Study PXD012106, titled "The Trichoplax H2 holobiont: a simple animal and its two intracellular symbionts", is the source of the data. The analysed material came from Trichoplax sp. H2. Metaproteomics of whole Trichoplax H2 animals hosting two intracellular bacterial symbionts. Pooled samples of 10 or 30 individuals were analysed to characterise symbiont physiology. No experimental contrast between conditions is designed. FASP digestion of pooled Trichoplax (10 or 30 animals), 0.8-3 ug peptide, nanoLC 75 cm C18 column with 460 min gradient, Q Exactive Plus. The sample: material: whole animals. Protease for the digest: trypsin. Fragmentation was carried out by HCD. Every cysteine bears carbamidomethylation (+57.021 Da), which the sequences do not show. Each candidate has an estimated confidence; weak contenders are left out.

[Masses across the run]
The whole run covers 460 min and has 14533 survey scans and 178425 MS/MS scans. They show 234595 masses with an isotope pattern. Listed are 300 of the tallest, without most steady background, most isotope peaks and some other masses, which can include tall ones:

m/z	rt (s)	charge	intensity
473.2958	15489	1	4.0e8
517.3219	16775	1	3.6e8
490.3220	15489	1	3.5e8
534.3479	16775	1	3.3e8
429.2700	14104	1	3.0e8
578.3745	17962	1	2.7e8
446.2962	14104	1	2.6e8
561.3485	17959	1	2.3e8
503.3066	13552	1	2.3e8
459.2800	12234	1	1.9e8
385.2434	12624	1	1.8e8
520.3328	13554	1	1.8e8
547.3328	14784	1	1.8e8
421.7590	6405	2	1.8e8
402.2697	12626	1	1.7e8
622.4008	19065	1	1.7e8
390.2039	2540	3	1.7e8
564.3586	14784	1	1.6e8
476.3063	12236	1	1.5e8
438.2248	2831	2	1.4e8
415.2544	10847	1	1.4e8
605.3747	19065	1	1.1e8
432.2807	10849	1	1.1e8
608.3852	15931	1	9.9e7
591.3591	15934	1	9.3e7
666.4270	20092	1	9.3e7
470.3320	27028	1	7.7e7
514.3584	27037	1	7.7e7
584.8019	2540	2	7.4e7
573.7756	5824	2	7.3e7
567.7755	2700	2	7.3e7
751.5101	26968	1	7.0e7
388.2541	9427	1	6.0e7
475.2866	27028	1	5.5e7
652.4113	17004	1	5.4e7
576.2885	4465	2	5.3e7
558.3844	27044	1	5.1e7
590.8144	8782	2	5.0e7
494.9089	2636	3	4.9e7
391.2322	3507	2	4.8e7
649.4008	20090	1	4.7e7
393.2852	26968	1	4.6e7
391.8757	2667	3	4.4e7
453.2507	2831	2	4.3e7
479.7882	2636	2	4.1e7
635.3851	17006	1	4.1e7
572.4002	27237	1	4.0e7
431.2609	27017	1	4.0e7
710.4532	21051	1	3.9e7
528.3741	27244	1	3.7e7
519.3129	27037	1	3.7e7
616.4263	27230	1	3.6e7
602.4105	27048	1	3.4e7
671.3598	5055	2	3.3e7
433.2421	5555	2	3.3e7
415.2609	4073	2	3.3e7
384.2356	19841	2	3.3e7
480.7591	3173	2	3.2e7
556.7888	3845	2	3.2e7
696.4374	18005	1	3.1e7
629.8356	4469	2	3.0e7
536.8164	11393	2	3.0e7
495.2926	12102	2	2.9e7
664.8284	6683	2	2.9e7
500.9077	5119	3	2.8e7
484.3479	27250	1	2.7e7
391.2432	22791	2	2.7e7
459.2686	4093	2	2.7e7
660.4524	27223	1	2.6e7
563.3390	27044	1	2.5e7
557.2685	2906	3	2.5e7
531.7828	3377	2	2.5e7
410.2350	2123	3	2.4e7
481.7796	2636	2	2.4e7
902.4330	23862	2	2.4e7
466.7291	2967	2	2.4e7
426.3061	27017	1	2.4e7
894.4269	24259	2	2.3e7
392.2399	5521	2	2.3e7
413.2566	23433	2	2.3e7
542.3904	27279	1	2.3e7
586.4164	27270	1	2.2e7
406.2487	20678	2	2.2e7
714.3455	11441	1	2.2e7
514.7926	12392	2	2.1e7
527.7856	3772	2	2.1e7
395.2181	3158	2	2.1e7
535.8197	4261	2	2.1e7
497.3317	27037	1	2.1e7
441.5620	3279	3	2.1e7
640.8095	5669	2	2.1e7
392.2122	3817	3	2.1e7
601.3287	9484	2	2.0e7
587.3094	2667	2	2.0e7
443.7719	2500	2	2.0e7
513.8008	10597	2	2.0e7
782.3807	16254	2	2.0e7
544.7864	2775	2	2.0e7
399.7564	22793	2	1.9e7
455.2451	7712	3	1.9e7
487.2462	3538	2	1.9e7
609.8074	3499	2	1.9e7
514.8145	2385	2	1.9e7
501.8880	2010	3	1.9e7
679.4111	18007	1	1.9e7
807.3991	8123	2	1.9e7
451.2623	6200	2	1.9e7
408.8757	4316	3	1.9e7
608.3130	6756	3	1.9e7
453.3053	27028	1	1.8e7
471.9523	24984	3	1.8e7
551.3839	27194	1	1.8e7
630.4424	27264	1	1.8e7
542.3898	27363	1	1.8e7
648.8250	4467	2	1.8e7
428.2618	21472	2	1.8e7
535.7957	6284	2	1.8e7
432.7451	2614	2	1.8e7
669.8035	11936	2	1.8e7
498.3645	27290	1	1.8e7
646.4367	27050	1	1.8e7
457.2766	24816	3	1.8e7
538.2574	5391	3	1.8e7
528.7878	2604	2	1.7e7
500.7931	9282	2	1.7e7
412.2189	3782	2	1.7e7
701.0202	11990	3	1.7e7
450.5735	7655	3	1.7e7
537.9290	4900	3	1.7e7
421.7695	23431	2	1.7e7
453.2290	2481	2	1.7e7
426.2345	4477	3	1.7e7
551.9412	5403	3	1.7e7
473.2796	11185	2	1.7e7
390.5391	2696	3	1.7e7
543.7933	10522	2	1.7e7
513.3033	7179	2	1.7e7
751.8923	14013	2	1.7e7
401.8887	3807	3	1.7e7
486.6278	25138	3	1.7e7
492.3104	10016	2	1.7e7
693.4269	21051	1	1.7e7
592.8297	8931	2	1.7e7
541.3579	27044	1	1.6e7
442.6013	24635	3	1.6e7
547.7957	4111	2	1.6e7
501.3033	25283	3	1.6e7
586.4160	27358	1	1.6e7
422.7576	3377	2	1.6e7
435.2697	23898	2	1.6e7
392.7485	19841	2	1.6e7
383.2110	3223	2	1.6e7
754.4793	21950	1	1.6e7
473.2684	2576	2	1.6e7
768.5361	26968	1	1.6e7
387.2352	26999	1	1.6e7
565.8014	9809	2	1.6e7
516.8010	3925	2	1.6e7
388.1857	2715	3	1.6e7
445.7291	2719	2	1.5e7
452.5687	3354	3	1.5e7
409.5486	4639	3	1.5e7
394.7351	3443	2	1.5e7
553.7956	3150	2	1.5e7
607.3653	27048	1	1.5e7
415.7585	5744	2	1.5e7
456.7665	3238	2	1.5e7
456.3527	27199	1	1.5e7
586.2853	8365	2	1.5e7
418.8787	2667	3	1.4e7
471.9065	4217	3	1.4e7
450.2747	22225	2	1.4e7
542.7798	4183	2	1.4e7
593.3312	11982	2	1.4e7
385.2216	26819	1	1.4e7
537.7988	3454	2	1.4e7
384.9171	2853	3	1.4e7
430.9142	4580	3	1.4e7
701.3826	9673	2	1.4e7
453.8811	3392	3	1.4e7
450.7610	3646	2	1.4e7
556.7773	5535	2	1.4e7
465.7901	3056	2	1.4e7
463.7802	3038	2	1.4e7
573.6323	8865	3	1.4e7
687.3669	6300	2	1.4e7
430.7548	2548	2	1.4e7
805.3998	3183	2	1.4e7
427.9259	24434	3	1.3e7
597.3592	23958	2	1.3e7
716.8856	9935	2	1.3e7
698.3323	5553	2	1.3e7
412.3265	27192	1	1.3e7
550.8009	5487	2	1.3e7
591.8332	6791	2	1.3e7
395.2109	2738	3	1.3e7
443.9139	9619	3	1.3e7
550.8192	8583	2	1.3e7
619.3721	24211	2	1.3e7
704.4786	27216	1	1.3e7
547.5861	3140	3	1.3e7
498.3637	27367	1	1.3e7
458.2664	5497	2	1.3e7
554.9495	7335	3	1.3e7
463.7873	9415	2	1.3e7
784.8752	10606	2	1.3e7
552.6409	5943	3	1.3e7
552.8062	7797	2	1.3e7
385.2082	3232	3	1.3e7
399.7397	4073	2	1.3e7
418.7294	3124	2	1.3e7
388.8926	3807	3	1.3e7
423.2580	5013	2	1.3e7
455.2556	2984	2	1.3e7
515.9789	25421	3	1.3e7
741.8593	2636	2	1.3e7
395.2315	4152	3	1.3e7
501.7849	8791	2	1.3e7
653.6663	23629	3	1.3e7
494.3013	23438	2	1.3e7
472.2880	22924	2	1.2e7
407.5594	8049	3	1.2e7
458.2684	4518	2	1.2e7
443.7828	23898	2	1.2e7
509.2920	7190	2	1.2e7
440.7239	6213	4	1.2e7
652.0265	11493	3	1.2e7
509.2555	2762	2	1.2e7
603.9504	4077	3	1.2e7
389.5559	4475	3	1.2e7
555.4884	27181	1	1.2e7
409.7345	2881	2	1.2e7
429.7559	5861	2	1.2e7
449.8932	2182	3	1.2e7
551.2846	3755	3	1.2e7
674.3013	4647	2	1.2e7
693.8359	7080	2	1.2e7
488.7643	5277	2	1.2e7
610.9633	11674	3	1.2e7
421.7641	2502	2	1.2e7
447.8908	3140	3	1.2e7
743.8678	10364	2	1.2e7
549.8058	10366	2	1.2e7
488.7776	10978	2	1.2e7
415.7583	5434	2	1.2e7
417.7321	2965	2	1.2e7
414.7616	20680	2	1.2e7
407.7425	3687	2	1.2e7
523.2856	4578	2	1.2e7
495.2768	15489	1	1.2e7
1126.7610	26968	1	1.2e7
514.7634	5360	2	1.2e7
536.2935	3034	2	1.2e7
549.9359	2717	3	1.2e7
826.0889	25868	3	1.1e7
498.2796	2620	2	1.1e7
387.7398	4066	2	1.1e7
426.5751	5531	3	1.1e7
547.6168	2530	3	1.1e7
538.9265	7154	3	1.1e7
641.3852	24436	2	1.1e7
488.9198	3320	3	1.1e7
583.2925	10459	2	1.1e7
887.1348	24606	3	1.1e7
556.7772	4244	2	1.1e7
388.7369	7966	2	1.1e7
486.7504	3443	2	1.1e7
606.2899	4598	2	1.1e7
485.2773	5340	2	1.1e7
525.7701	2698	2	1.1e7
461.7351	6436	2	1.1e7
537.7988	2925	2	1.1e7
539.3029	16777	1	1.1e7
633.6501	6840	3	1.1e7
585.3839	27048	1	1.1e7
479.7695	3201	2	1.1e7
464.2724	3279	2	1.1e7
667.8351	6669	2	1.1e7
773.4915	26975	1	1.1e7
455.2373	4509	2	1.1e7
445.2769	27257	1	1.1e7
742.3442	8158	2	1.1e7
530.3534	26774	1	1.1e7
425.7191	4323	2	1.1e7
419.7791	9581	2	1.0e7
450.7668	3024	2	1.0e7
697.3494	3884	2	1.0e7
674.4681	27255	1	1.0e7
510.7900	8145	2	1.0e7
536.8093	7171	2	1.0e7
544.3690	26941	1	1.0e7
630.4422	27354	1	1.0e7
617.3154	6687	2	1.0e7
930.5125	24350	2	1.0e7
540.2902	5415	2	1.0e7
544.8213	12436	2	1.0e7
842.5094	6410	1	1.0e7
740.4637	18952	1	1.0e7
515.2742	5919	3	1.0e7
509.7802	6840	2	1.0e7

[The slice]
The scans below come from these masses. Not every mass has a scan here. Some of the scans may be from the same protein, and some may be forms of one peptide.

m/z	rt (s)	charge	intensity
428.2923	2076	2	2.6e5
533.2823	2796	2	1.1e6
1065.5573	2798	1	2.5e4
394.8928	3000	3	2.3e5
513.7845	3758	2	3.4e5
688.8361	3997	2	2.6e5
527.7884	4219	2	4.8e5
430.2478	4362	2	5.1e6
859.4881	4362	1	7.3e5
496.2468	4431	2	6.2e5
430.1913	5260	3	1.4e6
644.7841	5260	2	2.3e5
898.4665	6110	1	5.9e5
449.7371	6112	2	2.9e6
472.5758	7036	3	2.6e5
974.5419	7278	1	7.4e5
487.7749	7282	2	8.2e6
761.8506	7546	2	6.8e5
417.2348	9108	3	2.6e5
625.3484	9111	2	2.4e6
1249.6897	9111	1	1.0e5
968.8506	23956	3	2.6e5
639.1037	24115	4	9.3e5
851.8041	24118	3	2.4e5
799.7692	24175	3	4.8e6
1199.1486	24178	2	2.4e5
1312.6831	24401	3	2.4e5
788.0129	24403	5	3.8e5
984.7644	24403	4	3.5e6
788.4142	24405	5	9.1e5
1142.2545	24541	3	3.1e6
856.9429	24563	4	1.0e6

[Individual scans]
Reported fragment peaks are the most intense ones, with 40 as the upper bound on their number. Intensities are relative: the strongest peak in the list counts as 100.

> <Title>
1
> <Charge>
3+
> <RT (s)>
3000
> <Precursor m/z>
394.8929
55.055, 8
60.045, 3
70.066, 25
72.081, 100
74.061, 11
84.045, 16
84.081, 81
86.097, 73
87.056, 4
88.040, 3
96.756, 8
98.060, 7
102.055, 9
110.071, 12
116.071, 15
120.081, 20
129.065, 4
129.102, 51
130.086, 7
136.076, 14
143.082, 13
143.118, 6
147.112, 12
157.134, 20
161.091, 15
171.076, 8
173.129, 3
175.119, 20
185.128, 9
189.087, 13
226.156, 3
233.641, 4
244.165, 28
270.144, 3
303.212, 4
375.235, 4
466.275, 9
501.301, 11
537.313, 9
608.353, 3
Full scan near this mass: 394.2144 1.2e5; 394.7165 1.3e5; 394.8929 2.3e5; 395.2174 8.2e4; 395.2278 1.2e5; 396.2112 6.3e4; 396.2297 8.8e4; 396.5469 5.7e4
Peptide call: KEAFVAAYKR
Confidence: 0.99
Explained peaks: 72.081 [immonium V] | 84.045 [immonium E-H2O] | 84.081 [immonium K-NH3] | 102.055 [immonium E] | 120.081 [immonium F] | 136.076 [immonium Y] | 175.119 [y1] | 233.641 [y3^2+] | 303.212 [y2] | 466.275 [y3] | 537.313 [y4] | 608.353 [y5]

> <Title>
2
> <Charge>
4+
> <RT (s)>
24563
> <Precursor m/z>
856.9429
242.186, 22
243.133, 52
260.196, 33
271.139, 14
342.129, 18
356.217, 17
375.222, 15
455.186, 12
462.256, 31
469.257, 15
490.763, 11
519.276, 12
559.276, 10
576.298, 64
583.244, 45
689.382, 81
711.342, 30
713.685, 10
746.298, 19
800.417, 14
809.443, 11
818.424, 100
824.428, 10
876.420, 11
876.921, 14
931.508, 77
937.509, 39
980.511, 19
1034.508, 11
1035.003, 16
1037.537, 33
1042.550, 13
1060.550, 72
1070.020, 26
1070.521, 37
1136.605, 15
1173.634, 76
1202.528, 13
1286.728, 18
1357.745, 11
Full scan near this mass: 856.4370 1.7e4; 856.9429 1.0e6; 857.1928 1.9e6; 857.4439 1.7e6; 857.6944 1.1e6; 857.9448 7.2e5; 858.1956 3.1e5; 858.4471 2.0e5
Peptide call: ILKPNNEQPDEFEQSVAQAILELELNSDLK
Confidence: 0.90
Explained peaks: 242.186 [y2-H2O] | 243.133 [internal LE] | 260.196 [y2] | 271.139 [internal AQA] | 342.129 [internal PDE] | 356.217 [internal ILE] | 375.222 [y3] | 455.186 [internal PNNE] | 462.256 [y4] | 469.257 [b8^2+] | 559.276 [y5-NH3] | 576.298 [y5] | 583.244 [internal PNNEQ] | 689.382 [y6] | 746.298 [internal PDEFEQ] | 800.417 [y7-H2O] | 809.443 [b7] | 818.424 [y7] | 876.420 [b15-H2O^2+] | 876.921 [b15-H2O^2+ iso1] | 931.508 [y8] | 937.509 [b8] | 1034.508 [b18^2+] | 1035.003 [b18^2+ iso1] | 1060.550 [y9] | 1070.020 [b19^2+] | 1070.521 [b19^2+ iso1] | 1173.634 [y10] | 1286.728 [y11] | 1357.745 [y12]

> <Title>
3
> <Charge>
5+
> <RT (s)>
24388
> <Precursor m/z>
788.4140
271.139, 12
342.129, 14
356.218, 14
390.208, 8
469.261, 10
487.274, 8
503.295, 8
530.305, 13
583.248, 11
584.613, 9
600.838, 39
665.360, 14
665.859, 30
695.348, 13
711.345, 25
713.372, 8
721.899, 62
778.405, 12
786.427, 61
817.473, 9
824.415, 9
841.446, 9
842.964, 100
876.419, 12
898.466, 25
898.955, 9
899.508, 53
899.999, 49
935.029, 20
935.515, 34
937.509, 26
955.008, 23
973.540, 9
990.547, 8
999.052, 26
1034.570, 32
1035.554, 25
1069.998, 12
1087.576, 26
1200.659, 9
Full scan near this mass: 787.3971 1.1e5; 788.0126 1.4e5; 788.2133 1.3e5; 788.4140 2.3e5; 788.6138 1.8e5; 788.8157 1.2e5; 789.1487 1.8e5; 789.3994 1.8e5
Peptide call: ILKPNNEQPDEFEQSVAQAILELELNSDLKNQLR as its M+2 isotope
Confidence: 0.90
Explained peaks: 271.139 [internal AQA] | 342.129 [internal PDE] | 356.218 [internal ILE] | 469.261 [b8^2+] | 487.274 [y8^2+] | 530.305 [y4] | 583.248 [internal PNNEQ] | 600.838 [y10^2+] | 665.360 [y11^2+] | 665.859 [y11^2+ iso1] | 721.899 [y12^2+] | 786.427 [y13^2+] | 842.964 [y14^2+] | 876.419 [b15-H2O^2+] | 899.508 [y15^2+] | 935.029 [y16^2+] | 937.509 [b8] | 973.540 [y8] | 990.547 [y17-NH3^2+] | 999.052 [y17^2+] | 1034.570 [b9] | 1087.576 [y9] | 1200.659 [y10]

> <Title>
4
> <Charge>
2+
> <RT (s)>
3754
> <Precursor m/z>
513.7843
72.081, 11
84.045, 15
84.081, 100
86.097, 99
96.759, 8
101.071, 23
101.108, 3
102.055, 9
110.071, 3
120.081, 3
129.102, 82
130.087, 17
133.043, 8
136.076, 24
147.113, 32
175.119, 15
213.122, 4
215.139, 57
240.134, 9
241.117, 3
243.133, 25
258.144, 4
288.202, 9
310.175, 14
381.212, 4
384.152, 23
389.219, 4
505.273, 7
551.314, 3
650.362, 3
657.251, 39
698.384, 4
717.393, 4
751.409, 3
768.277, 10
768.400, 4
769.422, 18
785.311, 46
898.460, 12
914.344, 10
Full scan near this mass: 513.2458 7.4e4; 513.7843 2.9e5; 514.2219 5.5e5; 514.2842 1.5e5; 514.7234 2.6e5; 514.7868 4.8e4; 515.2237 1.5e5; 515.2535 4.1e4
Compared with scan 1, this peptide measures about 156.10 Da lighter. Moved by the same mass: that scan's y2 to 147.113 (y1 here), y3 to 310.175 (y2 here), y4 to 381.212 (y3 here).
Peptide call: KEAFVAAYK
Confidence: 0.99
Explained peaks: 72.081 [immonium V] | 84.045 [immonium E-H2O] | 84.081 [immonium K-NH3] | 101.108 [a1] | 102.055 [immonium E] | 120.081 [immonium F] | 129.102 [y1-H2O] | 130.087 [y1-NH3] | 136.076 [immonium Y] | 147.113 [y1] | 240.134 [b2-H2O] | 241.117 [b2-NH3] | 258.144 [b2] | 310.175 [y2] | 381.212 [y3] | 389.219 [internal AFVA] | 505.273 [precursor-NH3^2+] | 551.314 [y5] | 698.384 [y6] | 717.393 [b7] | 769.422 [y7] | 898.460 [y8]

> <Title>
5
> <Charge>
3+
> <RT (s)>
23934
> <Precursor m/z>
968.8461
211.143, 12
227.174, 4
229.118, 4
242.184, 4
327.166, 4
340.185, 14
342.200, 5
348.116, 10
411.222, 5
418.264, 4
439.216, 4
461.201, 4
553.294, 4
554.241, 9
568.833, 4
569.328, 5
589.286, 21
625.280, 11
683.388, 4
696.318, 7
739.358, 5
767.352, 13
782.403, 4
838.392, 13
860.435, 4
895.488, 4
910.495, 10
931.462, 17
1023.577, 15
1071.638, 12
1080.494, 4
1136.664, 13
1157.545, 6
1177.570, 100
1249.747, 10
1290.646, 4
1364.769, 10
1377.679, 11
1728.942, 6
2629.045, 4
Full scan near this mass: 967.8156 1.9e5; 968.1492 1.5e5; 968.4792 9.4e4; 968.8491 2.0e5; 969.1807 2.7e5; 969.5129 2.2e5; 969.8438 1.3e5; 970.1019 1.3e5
Peptide call: KLPTQVGGEIILDYSLPLEAAAADYEK
Confidence: 0.99
Explained peaks: 211.143 [internal LP] | 227.174 [internal II] | 229.118 [internal LD] | 242.184 [b2] | 327.166 [internal PTQ] | 340.185 [internal PLE] | 342.200 [internal ILD] | 411.222 [internal PLEA] | 439.216 [y3] | 553.294 [internal PLEAAA] | 554.241 [y4] | 568.833 [b11^2+] | 589.286 [y11^2+] | 625.280 [y5] | 696.318 [y6] | 767.352 [y7] | 838.392 [y8] | 910.495 [b9] | 1023.577 [b10] | 1136.664 [b11] | 1177.570 [y11] | 1249.747 [b12] | 1290.646 [y12] | 1364.769 [b13] | 1377.679 [y13]

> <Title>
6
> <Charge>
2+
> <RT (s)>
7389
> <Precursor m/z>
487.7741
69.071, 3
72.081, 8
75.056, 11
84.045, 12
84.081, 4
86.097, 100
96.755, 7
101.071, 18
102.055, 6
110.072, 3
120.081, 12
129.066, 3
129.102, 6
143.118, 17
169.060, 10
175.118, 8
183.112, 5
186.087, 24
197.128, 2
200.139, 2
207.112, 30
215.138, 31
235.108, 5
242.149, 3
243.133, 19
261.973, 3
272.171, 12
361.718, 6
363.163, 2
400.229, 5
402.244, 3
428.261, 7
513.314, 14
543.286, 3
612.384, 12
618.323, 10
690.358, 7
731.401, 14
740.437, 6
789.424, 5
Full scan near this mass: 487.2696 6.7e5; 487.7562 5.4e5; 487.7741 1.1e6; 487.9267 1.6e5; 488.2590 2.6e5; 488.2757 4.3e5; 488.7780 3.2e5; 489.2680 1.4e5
Peptide call: SFQVIQPR
Confidence: 0.99
Explained peaks: 72.081 [immonium V] | 84.045 [immonium Q-NH3] | 86.097 [immonium L/I] | 101.071 [immonium Q] | 120.081 [immonium F] | 175.118 [y1] | 207.112 [a2] | 235.108 [b2] | 242.149 [internal IQ] | 272.171 [y2] | 363.163 [b3] | 400.229 [y3] | 513.314 [y4] | 612.384 [y5] | 740.437 [y6]
Another precursor seems to contribute: GQVFDVGPR [z=2] - 186.087 [b2] | 428.261 [y4] | 543.286 [y5] | 690.358 [y6] | 789.424 [y7]

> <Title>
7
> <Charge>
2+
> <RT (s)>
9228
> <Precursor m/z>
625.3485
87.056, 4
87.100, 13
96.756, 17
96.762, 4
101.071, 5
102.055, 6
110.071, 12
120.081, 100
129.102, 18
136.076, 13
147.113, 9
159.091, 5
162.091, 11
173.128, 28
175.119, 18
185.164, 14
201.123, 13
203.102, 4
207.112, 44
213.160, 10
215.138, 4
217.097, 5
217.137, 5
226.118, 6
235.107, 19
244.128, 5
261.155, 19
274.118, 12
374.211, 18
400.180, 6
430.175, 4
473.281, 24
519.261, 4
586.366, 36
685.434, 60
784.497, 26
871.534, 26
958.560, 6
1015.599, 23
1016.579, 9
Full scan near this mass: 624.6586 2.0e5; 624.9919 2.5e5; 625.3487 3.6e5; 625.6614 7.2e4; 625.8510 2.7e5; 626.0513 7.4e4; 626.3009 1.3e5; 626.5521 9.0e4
Peptide call: FSGSSVVIVAQR
Confidence: 0.99
Explained peaks: 101.071 [immonium Q] | 120.081 [immonium F] | 175.119 [y1] | 185.164 [internal VI-CO] | 207.112 [a2] | 213.160 [internal VI] | 217.097 [b2-H2O] | 235.107 [b2] | 274.118 [b3-H2O] | 374.211 [y3] | 473.281 [y4] | 586.366 [y5] | 685.434 [y6] | 784.497 [y7] | 871.534 [y8] | 958.560 [y9] | 1015.599 [y10]

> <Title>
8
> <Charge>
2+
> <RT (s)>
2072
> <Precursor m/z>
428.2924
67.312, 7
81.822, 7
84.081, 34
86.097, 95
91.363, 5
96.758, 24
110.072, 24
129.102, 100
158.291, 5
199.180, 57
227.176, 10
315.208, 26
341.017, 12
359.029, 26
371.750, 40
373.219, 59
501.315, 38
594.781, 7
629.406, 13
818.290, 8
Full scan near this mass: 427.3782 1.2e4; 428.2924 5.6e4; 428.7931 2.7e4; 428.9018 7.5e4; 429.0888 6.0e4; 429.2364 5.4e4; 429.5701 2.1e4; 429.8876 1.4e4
Peptide call: ILKKPTR
Confidence: 0.80
Explained peaks: 84.081 [immonium K-NH3] | 86.097 [immonium L/I] | 199.180 [a2] | 227.176 [b2] | 315.208 [y5^2+] | 371.750 [y6^2+] | 373.219 [y3] | 501.315 [y4] | 629.406 [y5]

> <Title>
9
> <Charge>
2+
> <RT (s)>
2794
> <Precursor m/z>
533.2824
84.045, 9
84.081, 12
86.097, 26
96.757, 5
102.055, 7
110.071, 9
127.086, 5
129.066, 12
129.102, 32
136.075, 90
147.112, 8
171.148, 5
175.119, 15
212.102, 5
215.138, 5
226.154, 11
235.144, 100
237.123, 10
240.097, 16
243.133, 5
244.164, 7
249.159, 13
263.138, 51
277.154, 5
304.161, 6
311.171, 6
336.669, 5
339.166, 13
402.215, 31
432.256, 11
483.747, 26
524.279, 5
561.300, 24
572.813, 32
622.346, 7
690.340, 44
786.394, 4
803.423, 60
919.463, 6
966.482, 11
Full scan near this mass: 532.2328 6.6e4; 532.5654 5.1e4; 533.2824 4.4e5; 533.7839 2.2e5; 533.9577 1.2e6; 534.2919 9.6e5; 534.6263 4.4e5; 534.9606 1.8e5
Peptide call: VYLEEKER
Confidence: 0.99
Explained peaks: 84.045 [immonium E-H2O] | 84.081 [immonium K-NH3] | 86.097 [immonium L/I] | 102.055 [immonium E] | 136.075 [immonium Y] | 175.119 [y1] | 215.138 [internal LE-CO] | 235.144 [a2] | 243.133 [internal LE] | 249.159 [internal YL-CO] | 263.138 [b2] | 277.154 [internal YL] | 304.161 [y2] | 336.669 [y5-H2O^2+] | 402.215 [y6^2+] | 432.256 [y3] | 483.747 [y7^2+] | 524.279 [precursor-H2O^2+] | 561.300 [y4] | 690.340 [y5] | 786.394 [y6-NH3] | 803.423 [y6] | 966.482 [y7]

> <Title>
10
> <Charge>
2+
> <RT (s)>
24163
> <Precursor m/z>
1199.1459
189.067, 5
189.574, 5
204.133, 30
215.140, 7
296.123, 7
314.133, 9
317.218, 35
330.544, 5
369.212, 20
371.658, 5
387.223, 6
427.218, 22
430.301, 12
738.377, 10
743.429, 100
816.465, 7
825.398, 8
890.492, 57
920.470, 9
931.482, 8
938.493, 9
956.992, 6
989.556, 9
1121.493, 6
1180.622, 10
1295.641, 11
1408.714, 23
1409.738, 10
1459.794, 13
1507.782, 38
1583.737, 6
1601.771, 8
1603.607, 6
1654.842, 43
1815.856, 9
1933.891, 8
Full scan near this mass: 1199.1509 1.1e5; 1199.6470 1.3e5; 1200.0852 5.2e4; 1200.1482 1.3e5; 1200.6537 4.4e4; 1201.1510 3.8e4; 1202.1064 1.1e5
Peptide call: TLTAVHDSILEDLVFPSEIIGK
Confidence: 0.99
Explained peaks: 204.133 [y2] | 215.140 [b2] | 296.123 [internal PSE-H2O] | 314.133 [internal PSE] | 317.218 [y3] | 369.212 [b4-H2O] | 387.223 [b4] | 427.218 [internal PSEI] | 430.301 [y4] | 738.377 [b7] | 743.429 [y7] | 825.398 [b8] | 890.492 [y8] | 920.470 [b9-H2O] | 938.493 [b9] | 989.556 [y9] | 1180.622 [b11] | 1295.641 [b12] | 1408.714 [b13] | 1459.794 [y13] | 1507.782 [b14] | 1654.842 [b15]

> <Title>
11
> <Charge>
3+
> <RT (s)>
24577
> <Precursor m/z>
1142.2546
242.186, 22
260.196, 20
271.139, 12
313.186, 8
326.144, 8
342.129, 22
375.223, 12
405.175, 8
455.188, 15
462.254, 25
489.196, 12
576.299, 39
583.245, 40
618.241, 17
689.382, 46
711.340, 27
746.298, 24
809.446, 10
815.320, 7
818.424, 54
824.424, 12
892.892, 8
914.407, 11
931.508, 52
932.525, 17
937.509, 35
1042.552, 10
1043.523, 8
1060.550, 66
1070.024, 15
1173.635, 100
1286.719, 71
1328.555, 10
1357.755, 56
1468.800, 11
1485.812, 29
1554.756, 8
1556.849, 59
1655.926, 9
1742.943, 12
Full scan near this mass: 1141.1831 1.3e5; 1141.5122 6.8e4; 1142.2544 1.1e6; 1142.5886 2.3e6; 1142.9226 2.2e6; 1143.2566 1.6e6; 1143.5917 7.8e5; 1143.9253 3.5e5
Same neutral mass as scan 2, at another charge and at about the same time. The peaks in common include scan 2's y5, y6, y7, y8, y9, y10, y11 and y12.
Peptide call: ILKPNNEQPDEFEQSVAQAILELELNSDLK
Confidence: 0.99
Explained peaks: 242.186 [y2-H2O] | 260.196 [y2] | 271.139 [internal AQA] | 313.186 [internal QAI] | 326.144 [internal PNN] | 342.129 [internal PDE] | 375.223 [y3] | 405.175 [internal FEQ] | 455.188 [internal PNNE] | 462.254 [y4] | 489.196 [internal PDEF] | 576.299 [y5] | 583.245 [internal PNNEQ] | 618.241 [internal PDEFE] | 689.382 [y6] | 746.298 [internal PDEFEQ] | 809.446 [b7] | 818.424 [y7] | 931.508 [y8] | 937.509 [b8] | 1043.523 [y9-NH3] | 1060.550 [y9] | 1070.024 [b19^2+] | 1173.635 [y10] | 1286.719 [y11] | 1357.755 [y12] | 1485.812 [y13] | 1556.849 [y14] | 1655.926 [y15] | 1742.943 [y16]

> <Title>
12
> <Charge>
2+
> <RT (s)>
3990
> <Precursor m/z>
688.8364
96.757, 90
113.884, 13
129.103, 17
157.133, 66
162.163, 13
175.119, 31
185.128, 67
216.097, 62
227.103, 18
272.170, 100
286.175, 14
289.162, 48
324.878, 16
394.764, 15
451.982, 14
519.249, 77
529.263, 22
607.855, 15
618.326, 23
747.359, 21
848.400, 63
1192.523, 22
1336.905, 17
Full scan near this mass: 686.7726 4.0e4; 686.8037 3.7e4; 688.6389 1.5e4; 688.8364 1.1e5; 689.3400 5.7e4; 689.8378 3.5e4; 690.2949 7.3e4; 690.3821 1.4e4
Peptide call: LATNETEVTENR
Confidence: 0.99
Explained peaks: 157.133 [a2] | 175.119 [y1] | 185.128 [b2] | 216.097 [internal TN] | 286.175 [b3] | 289.162 [y2] | 519.249 [y4] | 529.263 [b5] | 618.326 [y5] | 747.359 [y6] | 848.400 [y7] | 1192.523 [y10]

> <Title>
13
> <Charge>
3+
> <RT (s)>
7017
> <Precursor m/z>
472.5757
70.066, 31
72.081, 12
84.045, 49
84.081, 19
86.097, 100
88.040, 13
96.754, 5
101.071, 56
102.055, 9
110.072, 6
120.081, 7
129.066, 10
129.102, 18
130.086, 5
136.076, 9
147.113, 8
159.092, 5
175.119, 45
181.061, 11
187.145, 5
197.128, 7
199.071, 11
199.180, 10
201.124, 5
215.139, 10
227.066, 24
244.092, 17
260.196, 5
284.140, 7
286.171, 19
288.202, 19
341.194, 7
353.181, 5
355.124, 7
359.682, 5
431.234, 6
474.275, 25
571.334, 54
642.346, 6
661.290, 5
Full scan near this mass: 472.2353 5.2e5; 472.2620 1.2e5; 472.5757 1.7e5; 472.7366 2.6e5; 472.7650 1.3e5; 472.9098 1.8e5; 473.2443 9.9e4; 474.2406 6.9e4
Peptide call: KLDGLDLDDQQR
Confidence: 0.90
Explained peaks: 84.045 [immonium Q-NH3] | 84.081 [immonium K-NH3] | 86.097 [immonium L/I] | 88.040 [immonium D] | 101.071 [immonium Q] | 175.119 [y1] | 431.234 [y3] | 642.346 [b6] | 661.290 [y5]

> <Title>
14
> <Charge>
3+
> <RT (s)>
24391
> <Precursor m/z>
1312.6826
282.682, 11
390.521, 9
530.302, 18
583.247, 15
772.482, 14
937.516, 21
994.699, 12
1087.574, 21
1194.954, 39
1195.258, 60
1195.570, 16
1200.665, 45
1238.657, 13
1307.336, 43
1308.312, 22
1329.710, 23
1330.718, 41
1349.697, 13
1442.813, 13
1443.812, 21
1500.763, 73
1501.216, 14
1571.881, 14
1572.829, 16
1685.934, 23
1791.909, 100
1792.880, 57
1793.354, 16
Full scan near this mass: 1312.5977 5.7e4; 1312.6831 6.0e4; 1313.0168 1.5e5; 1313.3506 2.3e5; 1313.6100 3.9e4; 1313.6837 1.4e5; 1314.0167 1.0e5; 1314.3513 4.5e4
Relative to scan 2, the neutral mass is about 511.28 Da heavier. The peaks in common include that scan's b8. Shifted by that mass: scan 2's y5 to 1087.574 (y9 here), y6 to 1200.665 (y10 here), y7 to 1329.710 (y11 here), y8 to 1442.813 (y12 here).
Peptide call: ILKPNNEQPDEFEQSVAQAILELELNSDLKNQLR
Confidence: 0.60
Explained peaks: 530.302 [y4] | 937.516 [b8] | 1087.574 [y9] | 1200.665 [y10] | 1329.710 [y11] | 1442.813 [y12] | 1443.812 [y12 iso1]

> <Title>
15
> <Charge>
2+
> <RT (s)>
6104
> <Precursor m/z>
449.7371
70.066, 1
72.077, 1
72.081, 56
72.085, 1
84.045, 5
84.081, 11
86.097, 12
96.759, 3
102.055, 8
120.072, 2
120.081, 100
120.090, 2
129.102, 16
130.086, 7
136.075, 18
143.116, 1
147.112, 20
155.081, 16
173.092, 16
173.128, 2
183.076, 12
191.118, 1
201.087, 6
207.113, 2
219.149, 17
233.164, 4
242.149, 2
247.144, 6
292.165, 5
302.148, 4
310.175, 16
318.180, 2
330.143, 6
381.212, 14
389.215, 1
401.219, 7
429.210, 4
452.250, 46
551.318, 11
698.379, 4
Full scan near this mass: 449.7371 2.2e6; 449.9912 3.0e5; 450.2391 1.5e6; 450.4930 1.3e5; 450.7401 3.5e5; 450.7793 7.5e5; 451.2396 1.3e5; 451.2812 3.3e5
Compared with scan 4, the neutral mass is about 128.09 Da lighter. Recurring here: scan 4's y1, y2, y3, y5 and y6.
Peptide call: EAFVAAYK
Confidence: 0.99
Explained peaks: 72.081 [immonium V] | 84.045 [immonium E-H2O] | 84.081 [immonium K-NH3] | 102.055 [a1] | 120.081 [immonium F] | 129.102 [y1-H2O] | 130.086 [y1-NH3] | 136.075 [immonium Y] | 147.112 [y1] | 173.092 [a2] | 183.076 [b2-H2O] | 201.087 [b2] | 219.149 [internal FV-CO] | 242.149 [internal VAA] | 247.144 [internal FV] | 292.165 [y2-H2O] | 310.175 [y2] | 318.180 [internal AFV] | 330.143 [b3-H2O] | 381.212 [y3] | 389.215 [internal AFVA] | 429.210 [b4-H2O] | 452.250 [y4] | 551.318 [y5] | 698.379 [y6]

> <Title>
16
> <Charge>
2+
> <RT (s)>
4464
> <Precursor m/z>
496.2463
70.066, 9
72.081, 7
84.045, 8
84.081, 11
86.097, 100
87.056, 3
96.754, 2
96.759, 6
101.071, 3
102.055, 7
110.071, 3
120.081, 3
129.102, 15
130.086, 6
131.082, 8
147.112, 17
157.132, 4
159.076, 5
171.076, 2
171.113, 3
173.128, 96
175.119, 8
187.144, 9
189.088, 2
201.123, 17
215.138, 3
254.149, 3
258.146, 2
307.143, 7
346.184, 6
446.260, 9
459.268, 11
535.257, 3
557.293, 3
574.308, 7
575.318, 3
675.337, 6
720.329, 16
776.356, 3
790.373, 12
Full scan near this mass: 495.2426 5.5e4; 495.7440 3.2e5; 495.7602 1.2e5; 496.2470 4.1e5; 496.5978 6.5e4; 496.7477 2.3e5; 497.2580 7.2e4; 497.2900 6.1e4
Peptide call: ASLGQDLCK
Confidence: 0.99
Explained peaks: 84.045 [immonium Q-NH3] | 84.081 [immonium K-NH3] | 86.097 [immonium L/I] | 101.071 [immonium Q] | 129.102 [y1-H2O] | 130.086 [y1-NH3] | 131.082 [a2] | 147.112 [y1] | 159.076 [b2] | 254.149 [b3-H2O] | 258.146 [internal SLG] | 307.143 [y2] | 535.257 [y4] | 720.329 [y6]

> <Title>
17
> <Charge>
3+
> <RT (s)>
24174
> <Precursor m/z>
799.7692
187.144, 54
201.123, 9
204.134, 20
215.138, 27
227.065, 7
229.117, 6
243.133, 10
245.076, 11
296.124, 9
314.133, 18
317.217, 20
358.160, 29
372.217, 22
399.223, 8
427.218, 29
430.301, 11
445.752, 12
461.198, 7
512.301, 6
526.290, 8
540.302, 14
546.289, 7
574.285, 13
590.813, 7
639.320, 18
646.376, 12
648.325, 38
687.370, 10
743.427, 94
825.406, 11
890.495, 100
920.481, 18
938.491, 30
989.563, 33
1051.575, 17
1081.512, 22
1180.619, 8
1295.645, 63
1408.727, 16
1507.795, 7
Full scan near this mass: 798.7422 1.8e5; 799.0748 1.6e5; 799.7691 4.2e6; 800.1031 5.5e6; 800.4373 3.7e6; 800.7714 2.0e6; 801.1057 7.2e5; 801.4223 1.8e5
Same neutral mass as scan 10, in a different charge state and at about the same time. The peaks in common include that scan's b13, b14, y2, y3, y4, y7, y8 and y9.
Peptide call: TLTAVHDSILEDLVFPSEIIGK
Confidence: 0.99
Explained peaks: 187.144 [a2] | 201.123 [internal SI] | 204.134 [y2] | 215.138 [b2] | 227.065 [internal ED-H2O] | 229.117 [internal DL] | 243.133 [internal LE] | 245.076 [internal ED] | 296.124 [internal PSE-H2O] | 314.133 [internal PSE] | 317.217 [y3] | 358.160 [internal LED] | 372.217 [y7^2+] | 427.218 [internal PSEI] | 430.301 [y4] | 445.752 [y8^2+] | 461.198 [internal FPSE] | 526.290 [b10^2+] | 540.302 [internal PSEII] | 590.813 [b11^2+] | 639.320 [b12-H2O^2+] | 646.376 [y6] | 648.325 [b12^2+] | 743.427 [y7] | 825.406 [b8] | 890.495 [y8] | 920.481 [b9-H2O] | 938.491 [b9] | 989.563 [y9] | 1051.575 [b10] | 1180.619 [b11] | 1295.645 [b12] | 1408.727 [b13] | 1507.795 [b14]

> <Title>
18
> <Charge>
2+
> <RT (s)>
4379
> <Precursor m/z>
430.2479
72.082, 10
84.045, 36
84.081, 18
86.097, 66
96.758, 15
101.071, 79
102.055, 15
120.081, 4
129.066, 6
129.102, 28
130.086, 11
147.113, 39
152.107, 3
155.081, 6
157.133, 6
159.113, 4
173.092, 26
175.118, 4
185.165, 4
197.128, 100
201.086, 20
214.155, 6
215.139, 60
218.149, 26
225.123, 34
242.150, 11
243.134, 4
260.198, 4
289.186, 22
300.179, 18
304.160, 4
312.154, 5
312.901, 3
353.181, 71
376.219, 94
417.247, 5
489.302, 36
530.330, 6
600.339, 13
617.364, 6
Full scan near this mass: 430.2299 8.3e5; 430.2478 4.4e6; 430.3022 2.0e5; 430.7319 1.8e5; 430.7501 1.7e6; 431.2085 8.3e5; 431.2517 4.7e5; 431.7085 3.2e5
Peptide call: ELQISAAK
Confidence: 0.99
Explained peaks: 84.045 [immonium E-H2O] | 84.081 [immonium K-NH3] | 86.097 [immonium L/I] | 101.071 [immonium Q] | 102.055 [a1] | 129.102 [y1-H2O] | 130.086 [y1-NH3] | 147.113 [y1] | 214.155 [internal LQ-CO] | 215.139 [a2] | 218.149 [y2] | 225.123 [b2-H2O] | 242.150 [internal LQ] | 243.134 [b2] | 289.186 [y3] | 300.179 [y6-H2O^2+] | 353.181 [b3-H2O] | 376.219 [y4] | 489.302 [y5] | 600.339 [y6-NH3] | 617.364 [y6]

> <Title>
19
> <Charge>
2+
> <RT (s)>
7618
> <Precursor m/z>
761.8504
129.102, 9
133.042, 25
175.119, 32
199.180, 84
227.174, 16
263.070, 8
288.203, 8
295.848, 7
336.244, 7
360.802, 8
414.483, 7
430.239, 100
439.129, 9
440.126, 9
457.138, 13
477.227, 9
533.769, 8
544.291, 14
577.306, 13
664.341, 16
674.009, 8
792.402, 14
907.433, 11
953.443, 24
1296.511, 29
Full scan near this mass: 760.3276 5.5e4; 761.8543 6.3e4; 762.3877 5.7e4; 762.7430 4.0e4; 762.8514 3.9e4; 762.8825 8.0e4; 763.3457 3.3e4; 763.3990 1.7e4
Peptide call: IICDNDQSFPSAR
Confidence: 0.99
Explained peaks: 133.042 [immonium C(cam)] | 175.119 [y1] | 199.180 [a2] | 227.174 [b2] | 430.239 [y4] | 577.306 [y5] | 664.341 [y6] | 792.402 [y7] | 907.433 [y8] | 1296.511 [y11]

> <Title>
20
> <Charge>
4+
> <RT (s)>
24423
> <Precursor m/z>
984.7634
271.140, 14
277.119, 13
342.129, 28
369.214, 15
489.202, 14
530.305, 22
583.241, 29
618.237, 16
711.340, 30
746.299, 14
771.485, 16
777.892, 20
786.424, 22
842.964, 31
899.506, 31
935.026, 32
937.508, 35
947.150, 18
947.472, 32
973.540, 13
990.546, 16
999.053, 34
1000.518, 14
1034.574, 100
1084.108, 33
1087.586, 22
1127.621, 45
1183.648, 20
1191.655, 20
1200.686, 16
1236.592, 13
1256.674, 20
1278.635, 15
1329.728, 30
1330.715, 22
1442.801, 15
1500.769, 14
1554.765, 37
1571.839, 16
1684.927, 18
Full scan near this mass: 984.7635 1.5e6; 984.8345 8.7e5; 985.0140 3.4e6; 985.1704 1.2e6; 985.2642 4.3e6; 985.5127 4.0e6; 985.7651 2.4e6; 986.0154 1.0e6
Against scan 2, the neutral mass is about 511.28 Da heavier. The peaks in common include scan 2's b8. Moved by the same mass: scan 2's y2 to 771.485 (y6 here), y4 to 973.540 (y8 here), y5 to 1087.586 (y9 here), y8 to 1442.801 (y12 here), y9 to 1571.839 (y13 here).
Peptide call: ILKPNNEQPDEFEQSVAQAILELELNSDLKNQLR
Confidence: 0.99
Explained peaks: 271.140 [internal AQA] | 277.119 [internal EF] | 342.129 [internal PDE] | 489.202 [internal PDEF] | 530.305 [y4] | 618.237 [internal PDEFE] | 746.299 [internal PDEFEQ] | 771.485 [y6] | 786.424 [y13^2+] | 842.964 [y14^2+] | 899.506 [y15^2+] | 935.026 [y16^2+] | 937.508 [b8] | 973.540 [y8] | 990.546 [y17-NH3^2+] | 999.053 [y17^2+] | 1000.518 [y26^3+] | 1034.574 [b9] | 1084.108 [y19^2+] | 1087.586 [y9] | 1127.621 [y20^2+] | 1183.648 [y10-NH3] | 1191.655 [y21^2+] | 1278.635 [b11] | 1442.801 [y12] | 1571.839 [y13] | 1684.927 [y14]

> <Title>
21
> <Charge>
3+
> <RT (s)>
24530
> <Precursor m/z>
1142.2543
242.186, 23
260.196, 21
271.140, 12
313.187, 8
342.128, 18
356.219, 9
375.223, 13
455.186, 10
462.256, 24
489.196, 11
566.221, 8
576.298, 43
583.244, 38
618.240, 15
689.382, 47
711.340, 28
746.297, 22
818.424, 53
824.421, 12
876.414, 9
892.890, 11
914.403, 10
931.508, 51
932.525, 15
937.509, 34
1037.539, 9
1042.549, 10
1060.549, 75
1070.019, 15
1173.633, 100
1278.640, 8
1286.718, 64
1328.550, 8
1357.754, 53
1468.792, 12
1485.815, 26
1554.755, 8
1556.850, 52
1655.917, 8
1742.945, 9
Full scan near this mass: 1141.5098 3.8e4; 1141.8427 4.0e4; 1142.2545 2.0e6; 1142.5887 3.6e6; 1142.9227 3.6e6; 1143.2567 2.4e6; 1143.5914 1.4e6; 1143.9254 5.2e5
Same precursor as scan 11. The peaks in common include that scan's y9, y10, y11, y12, y13, y14, y15 and y16.
Peptide call: ILKPNNEQPDEFEQSVAQAILELELNSDLK
Confidence: 0.99
Explained peaks: 242.186 [y2-H2O] | 260.196 [y2] | 271.140 [internal AQA] | 313.187 [internal QAI] | 342.128 [internal PDE] | 356.219 [internal ILE] | 375.223 [y3] | 455.186 [internal PNNE] | 462.256 [y4] | 489.196 [internal PDEF] | 576.298 [y5] | 583.244 [internal PNNEQ] | 618.240 [internal PDEFE] | 689.382 [y6] | 746.297 [internal PDEFEQ] | 818.424 [y7] | 876.414 [b15-H2O^2+] | 931.508 [y8] | 937.509 [b8] | 1042.549 [y9-H2O] | 1060.549 [y9] | 1070.019 [b19^2+] | 1173.633 [y10] | 1278.640 [b11] | 1286.718 [y11] | 1357.754 [y12] | 1468.792 [y13-NH3] | 1485.815 [y13] | 1554.755 [b13] | 1556.850 [y14] | 1655.917 [y15] | 1742.945 [y16]

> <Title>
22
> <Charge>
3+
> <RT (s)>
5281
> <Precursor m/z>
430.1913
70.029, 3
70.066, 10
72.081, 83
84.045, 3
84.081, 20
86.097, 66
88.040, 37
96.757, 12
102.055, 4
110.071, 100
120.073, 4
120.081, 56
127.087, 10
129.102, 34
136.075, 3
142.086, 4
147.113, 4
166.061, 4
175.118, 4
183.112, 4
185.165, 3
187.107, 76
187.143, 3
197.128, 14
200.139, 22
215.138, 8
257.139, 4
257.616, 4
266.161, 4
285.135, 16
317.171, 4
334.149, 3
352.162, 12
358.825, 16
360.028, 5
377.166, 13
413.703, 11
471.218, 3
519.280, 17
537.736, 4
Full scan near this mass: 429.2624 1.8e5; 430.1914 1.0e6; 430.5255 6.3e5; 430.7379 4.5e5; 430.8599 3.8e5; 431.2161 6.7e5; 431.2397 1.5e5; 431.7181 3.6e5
Peptide call: DVHFEFHKDD
Confidence: 0.90
Explained peaks: 72.081 [immonium V] | 84.045 [immonium E-H2O] | 84.081 [immonium K-NH3] | 88.040 [a1] | 102.055 [immonium E] | 110.071 [immonium H] | 120.081 [immonium F] | 187.107 [a2] | 257.139 [internal HF-CO] | 257.616 [y4^2+] | 266.161 [internal HK] | 285.135 [internal HF] | 334.149 [b3-H2O] | 352.162 [b3] | 358.825 [y8^3+] | 377.166 [y3] | 537.736 [y8^2+]

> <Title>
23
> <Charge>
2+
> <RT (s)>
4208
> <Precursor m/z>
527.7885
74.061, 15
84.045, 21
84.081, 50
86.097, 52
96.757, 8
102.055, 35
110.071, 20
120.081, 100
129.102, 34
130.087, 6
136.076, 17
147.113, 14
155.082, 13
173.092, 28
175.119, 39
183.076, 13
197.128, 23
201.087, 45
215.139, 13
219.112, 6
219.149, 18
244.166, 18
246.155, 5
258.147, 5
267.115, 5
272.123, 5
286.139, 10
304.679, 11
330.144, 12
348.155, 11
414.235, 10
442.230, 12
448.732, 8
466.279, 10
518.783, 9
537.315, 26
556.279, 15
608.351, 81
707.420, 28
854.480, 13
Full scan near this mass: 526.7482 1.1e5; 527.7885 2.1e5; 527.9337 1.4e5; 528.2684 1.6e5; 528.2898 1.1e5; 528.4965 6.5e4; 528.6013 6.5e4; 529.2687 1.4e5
Relative to scan 1, the neutral mass is about 128.09 Da lighter. Shared peaks include scan 1's y1, y3, y4 and y5.
Peptide call: EAFVAAYKR
Confidence: 0.99
Explained peaks: 84.045 [immonium E-H2O] | 84.081 [immonium K-NH3] | 102.055 [a1] | 120.081 [immonium F] | 136.076 [immonium Y] | 173.092 [a2] | 175.119 [y1] | 183.076 [b2-H2O] | 201.087 [b2] | 219.112 [internal AF] | 304.679 [y5^2+] | 330.144 [b3-H2O] | 348.155 [b3] | 466.279 [y3] | 518.783 [precursor-H2O^2+] | 537.315 [y4] | 608.351 [y5] | 707.420 [y6] | 854.480 [y7]

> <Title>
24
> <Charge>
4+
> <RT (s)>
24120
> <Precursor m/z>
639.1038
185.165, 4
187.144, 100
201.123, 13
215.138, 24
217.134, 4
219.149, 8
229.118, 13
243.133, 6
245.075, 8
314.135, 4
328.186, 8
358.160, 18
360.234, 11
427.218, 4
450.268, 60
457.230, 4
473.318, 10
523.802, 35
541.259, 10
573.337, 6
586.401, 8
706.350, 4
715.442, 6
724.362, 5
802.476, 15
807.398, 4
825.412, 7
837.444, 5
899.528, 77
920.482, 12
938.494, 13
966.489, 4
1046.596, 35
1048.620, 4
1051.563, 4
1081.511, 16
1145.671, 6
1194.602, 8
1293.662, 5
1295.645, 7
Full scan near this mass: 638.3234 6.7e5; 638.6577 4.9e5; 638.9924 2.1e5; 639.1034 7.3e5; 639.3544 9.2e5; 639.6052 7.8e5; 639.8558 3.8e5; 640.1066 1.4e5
Relative to scan 17, this peptide measures about 156.10 Da heavier. Recurring here: that scan's b2, b8, b9 and b12. Shifted by that mass: that scan's y2 to 360.234 (y3 here), y3 to 473.318 (y4 here), y4 to 586.401 (y5 here), y6 to 802.476 (y7 here), y7 to 899.528 (y8 here).
Peptide call: TLTAVHDSILEDLVFPSEIIGKR
Confidence: 0.99
Explained peaks: 187.144 [a2] | 201.123 [internal SI] | 215.138 [b2] | 229.118 [internal DL] | 243.133 [internal LE] | 245.075 [internal ED] | 314.135 [internal PSE] | 328.186 [internal DLV] | 358.160 [internal LED] | 360.234 [y3] | 427.218 [internal PSEI] | 450.268 [y8^2+] | 457.230 [internal EDLV] | 473.318 [y4] | 523.802 [y9^2+] | 573.337 [y10^2+] | 586.401 [y5] | 715.442 [y6] | 802.476 [y7] | 807.398 [b8-H2O] | 825.412 [b8] | 899.528 [y8] | 920.482 [b9-H2O] | 938.494 [b9] | 1046.596 [y9] | 1145.671 [y10] | 1295.645 [b12]

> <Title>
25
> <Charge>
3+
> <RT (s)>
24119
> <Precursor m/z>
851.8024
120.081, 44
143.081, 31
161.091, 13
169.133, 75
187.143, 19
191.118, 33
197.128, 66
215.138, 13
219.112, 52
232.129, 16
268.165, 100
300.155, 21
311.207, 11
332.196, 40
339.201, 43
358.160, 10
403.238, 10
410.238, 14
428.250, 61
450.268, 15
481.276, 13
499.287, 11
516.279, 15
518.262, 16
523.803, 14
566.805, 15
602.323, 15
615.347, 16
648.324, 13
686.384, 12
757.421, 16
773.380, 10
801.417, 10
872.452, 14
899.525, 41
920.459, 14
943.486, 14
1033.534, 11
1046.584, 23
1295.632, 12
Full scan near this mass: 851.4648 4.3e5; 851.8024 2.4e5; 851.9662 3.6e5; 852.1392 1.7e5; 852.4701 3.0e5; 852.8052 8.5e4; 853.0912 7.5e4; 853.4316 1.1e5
Same neutral mass as scan 24, at another charge and at about the same time. Shared peaks include that scan's b2, b12, y8, y8^2+, y9 and y9^2+.
Peptide call: TLTAVHDSILEDLVFPSEIIGKR
Confidence: 0.60
Explained peaks: 120.081 [immonium F] | 187.143 [a2] | 197.128 [b2-H2O] | 215.138 [b2] | 358.160 [internal LED] | 450.268 [y8^2+] | 523.803 [y9^2+] | 648.324 [b12^2+] | 899.525 [y8] | 1046.584 [y9] | 1295.632 [b12]

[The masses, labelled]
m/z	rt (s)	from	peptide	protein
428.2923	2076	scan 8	ILKKPTR (uncertain)	40S ribosomal protein S7 (B3S2P5), if the peptide is right
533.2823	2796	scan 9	VYLEEKER	40S ribosomal protein S7 (B3S2P5)
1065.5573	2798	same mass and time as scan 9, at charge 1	VYLEEKER	40S ribosomal protein S7 (B3S2P5)
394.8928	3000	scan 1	KEAFVAAYKR	40S ribosomal protein S7 (B3S2P5)
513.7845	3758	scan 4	KEAFVAAYK	40S ribosomal protein S7 (B3S2P5)
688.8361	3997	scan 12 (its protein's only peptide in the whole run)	LATNETEVTENR	SH2 domain-containing protein (B3SCQ5) (rests on one peptide)
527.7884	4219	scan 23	EAFVAAYKR	40S ribosomal protein S7 (B3S2P5)
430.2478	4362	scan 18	ELQISAAK	40S ribosomal protein S7 (B3S2P5)
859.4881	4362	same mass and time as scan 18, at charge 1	ELQISAAK	40S ribosomal protein S7 (B3S2P5)
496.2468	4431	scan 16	ASLGQDLCK	6-phosphogluconolactonase (B3RVC2)
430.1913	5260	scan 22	DVHFEFHKDD	40S ribosomal protein S7 (B3S2P5)
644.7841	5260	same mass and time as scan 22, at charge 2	DVHFEFHKDD	40S ribosomal protein S7 (B3S2P5)
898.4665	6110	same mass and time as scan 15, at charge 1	EAFVAAYK	40S ribosomal protein S7 (B3S2P5)
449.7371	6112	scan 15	EAFVAAYK	40S ribosomal protein S7 (B3S2P5)
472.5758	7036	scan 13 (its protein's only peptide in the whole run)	KLDGLDLDDQQR	mitogen-activated protein kinase kinase (B3RSG6) (rests on one peptide)
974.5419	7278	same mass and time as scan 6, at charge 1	SFQVIQPR	40S ribosomal protein S7 (B3S2P5)
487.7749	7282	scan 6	SFQVIQPR	40S ribosomal protein S7 (B3S2P5)
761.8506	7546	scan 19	IICDNDQSFPSAR	6-phosphogluconolactonase (B3RVC2)
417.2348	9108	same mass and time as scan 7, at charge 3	FSGSSVVIVAQR	40S ribosomal protein S7 (B3S2P5)
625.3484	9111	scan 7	FSGSSVVIVAQR	40S ribosomal protein S7 (B3S2P5)
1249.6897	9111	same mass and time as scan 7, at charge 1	FSGSSVVIVAQR	40S ribosomal protein S7 (B3S2P5)
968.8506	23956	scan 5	KLPTQVGGEIILDYSLPLEAAAADYEK	6-phosphogluconolactonase (B3RVC2)
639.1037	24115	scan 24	TLTAVHDSILEDLVFPSEIIGKR	40S ribosomal protein S7 (B3S2P5)
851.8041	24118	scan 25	TLTAVHDSILEDLVFPSEIIGKR (uncertain)	40S ribosomal protein S7 (B3S2P5), if the peptide is right
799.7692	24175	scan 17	TLTAVHDSILEDLVFPSEIIGK	40S ribosomal protein S7 (B3S2P5)
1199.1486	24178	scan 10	TLTAVHDSILEDLVFPSEIIGK	40S ribosomal protein S7 (B3S2P5)
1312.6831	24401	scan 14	ILKPNNEQPDEFEQSVAQAILELELNSDLKNQLR (uncertain)	40S ribosomal protein S7 (B3S2P5), if the peptide is right
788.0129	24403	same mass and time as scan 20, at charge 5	ILKPNNEQPDEFEQSVAQAILELELNSDLKNQLR	40S ribosomal protein S7 (B3S2P5)
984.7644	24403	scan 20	ILKPNNEQPDEFEQSVAQAILELELNSDLKNQLR	40S ribosomal protein S7 (B3S2P5)
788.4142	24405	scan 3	ILKPNNEQPDEFEQSVAQAILELELNSDLKNQLR as its M+2 isotope	40S ribosomal protein S7 (B3S2P5)
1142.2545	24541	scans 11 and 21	ILKPNNEQPDEFEQSVAQAILELELNSDLK	40S ribosomal protein S7 (B3S2P5)
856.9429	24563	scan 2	ILKPNNEQPDEFEQSVAQAILELELNSDLK	40S ribosomal protein S7 (B3S2P5)

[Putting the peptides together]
- Scans 1, 2, 3, 4, 6, 7, 9, 10, 11, 15, 17, 18, 20, 21, 22, 23 and 24: 13 peptides of 40S ribosomal protein S7 (TRIADDRAFT_63335, B3S2P5, Trichoplax adhaerens). These scans cover residues 8-49, 70-77, 86-97, 119-141, 154-161, 168-177 and 182-191 of its 191 residues. Scans 8, 14 and 25 may belong here too.
- Scans 5, 16 and 19: 3 peptides of 6-phosphogluconolactonase (TRIADDRAFT_23609, B3RVC2, Trichoplax adhaerens). These scans cover residues 11-19, 91-117 and 204-216 of its 237 residues.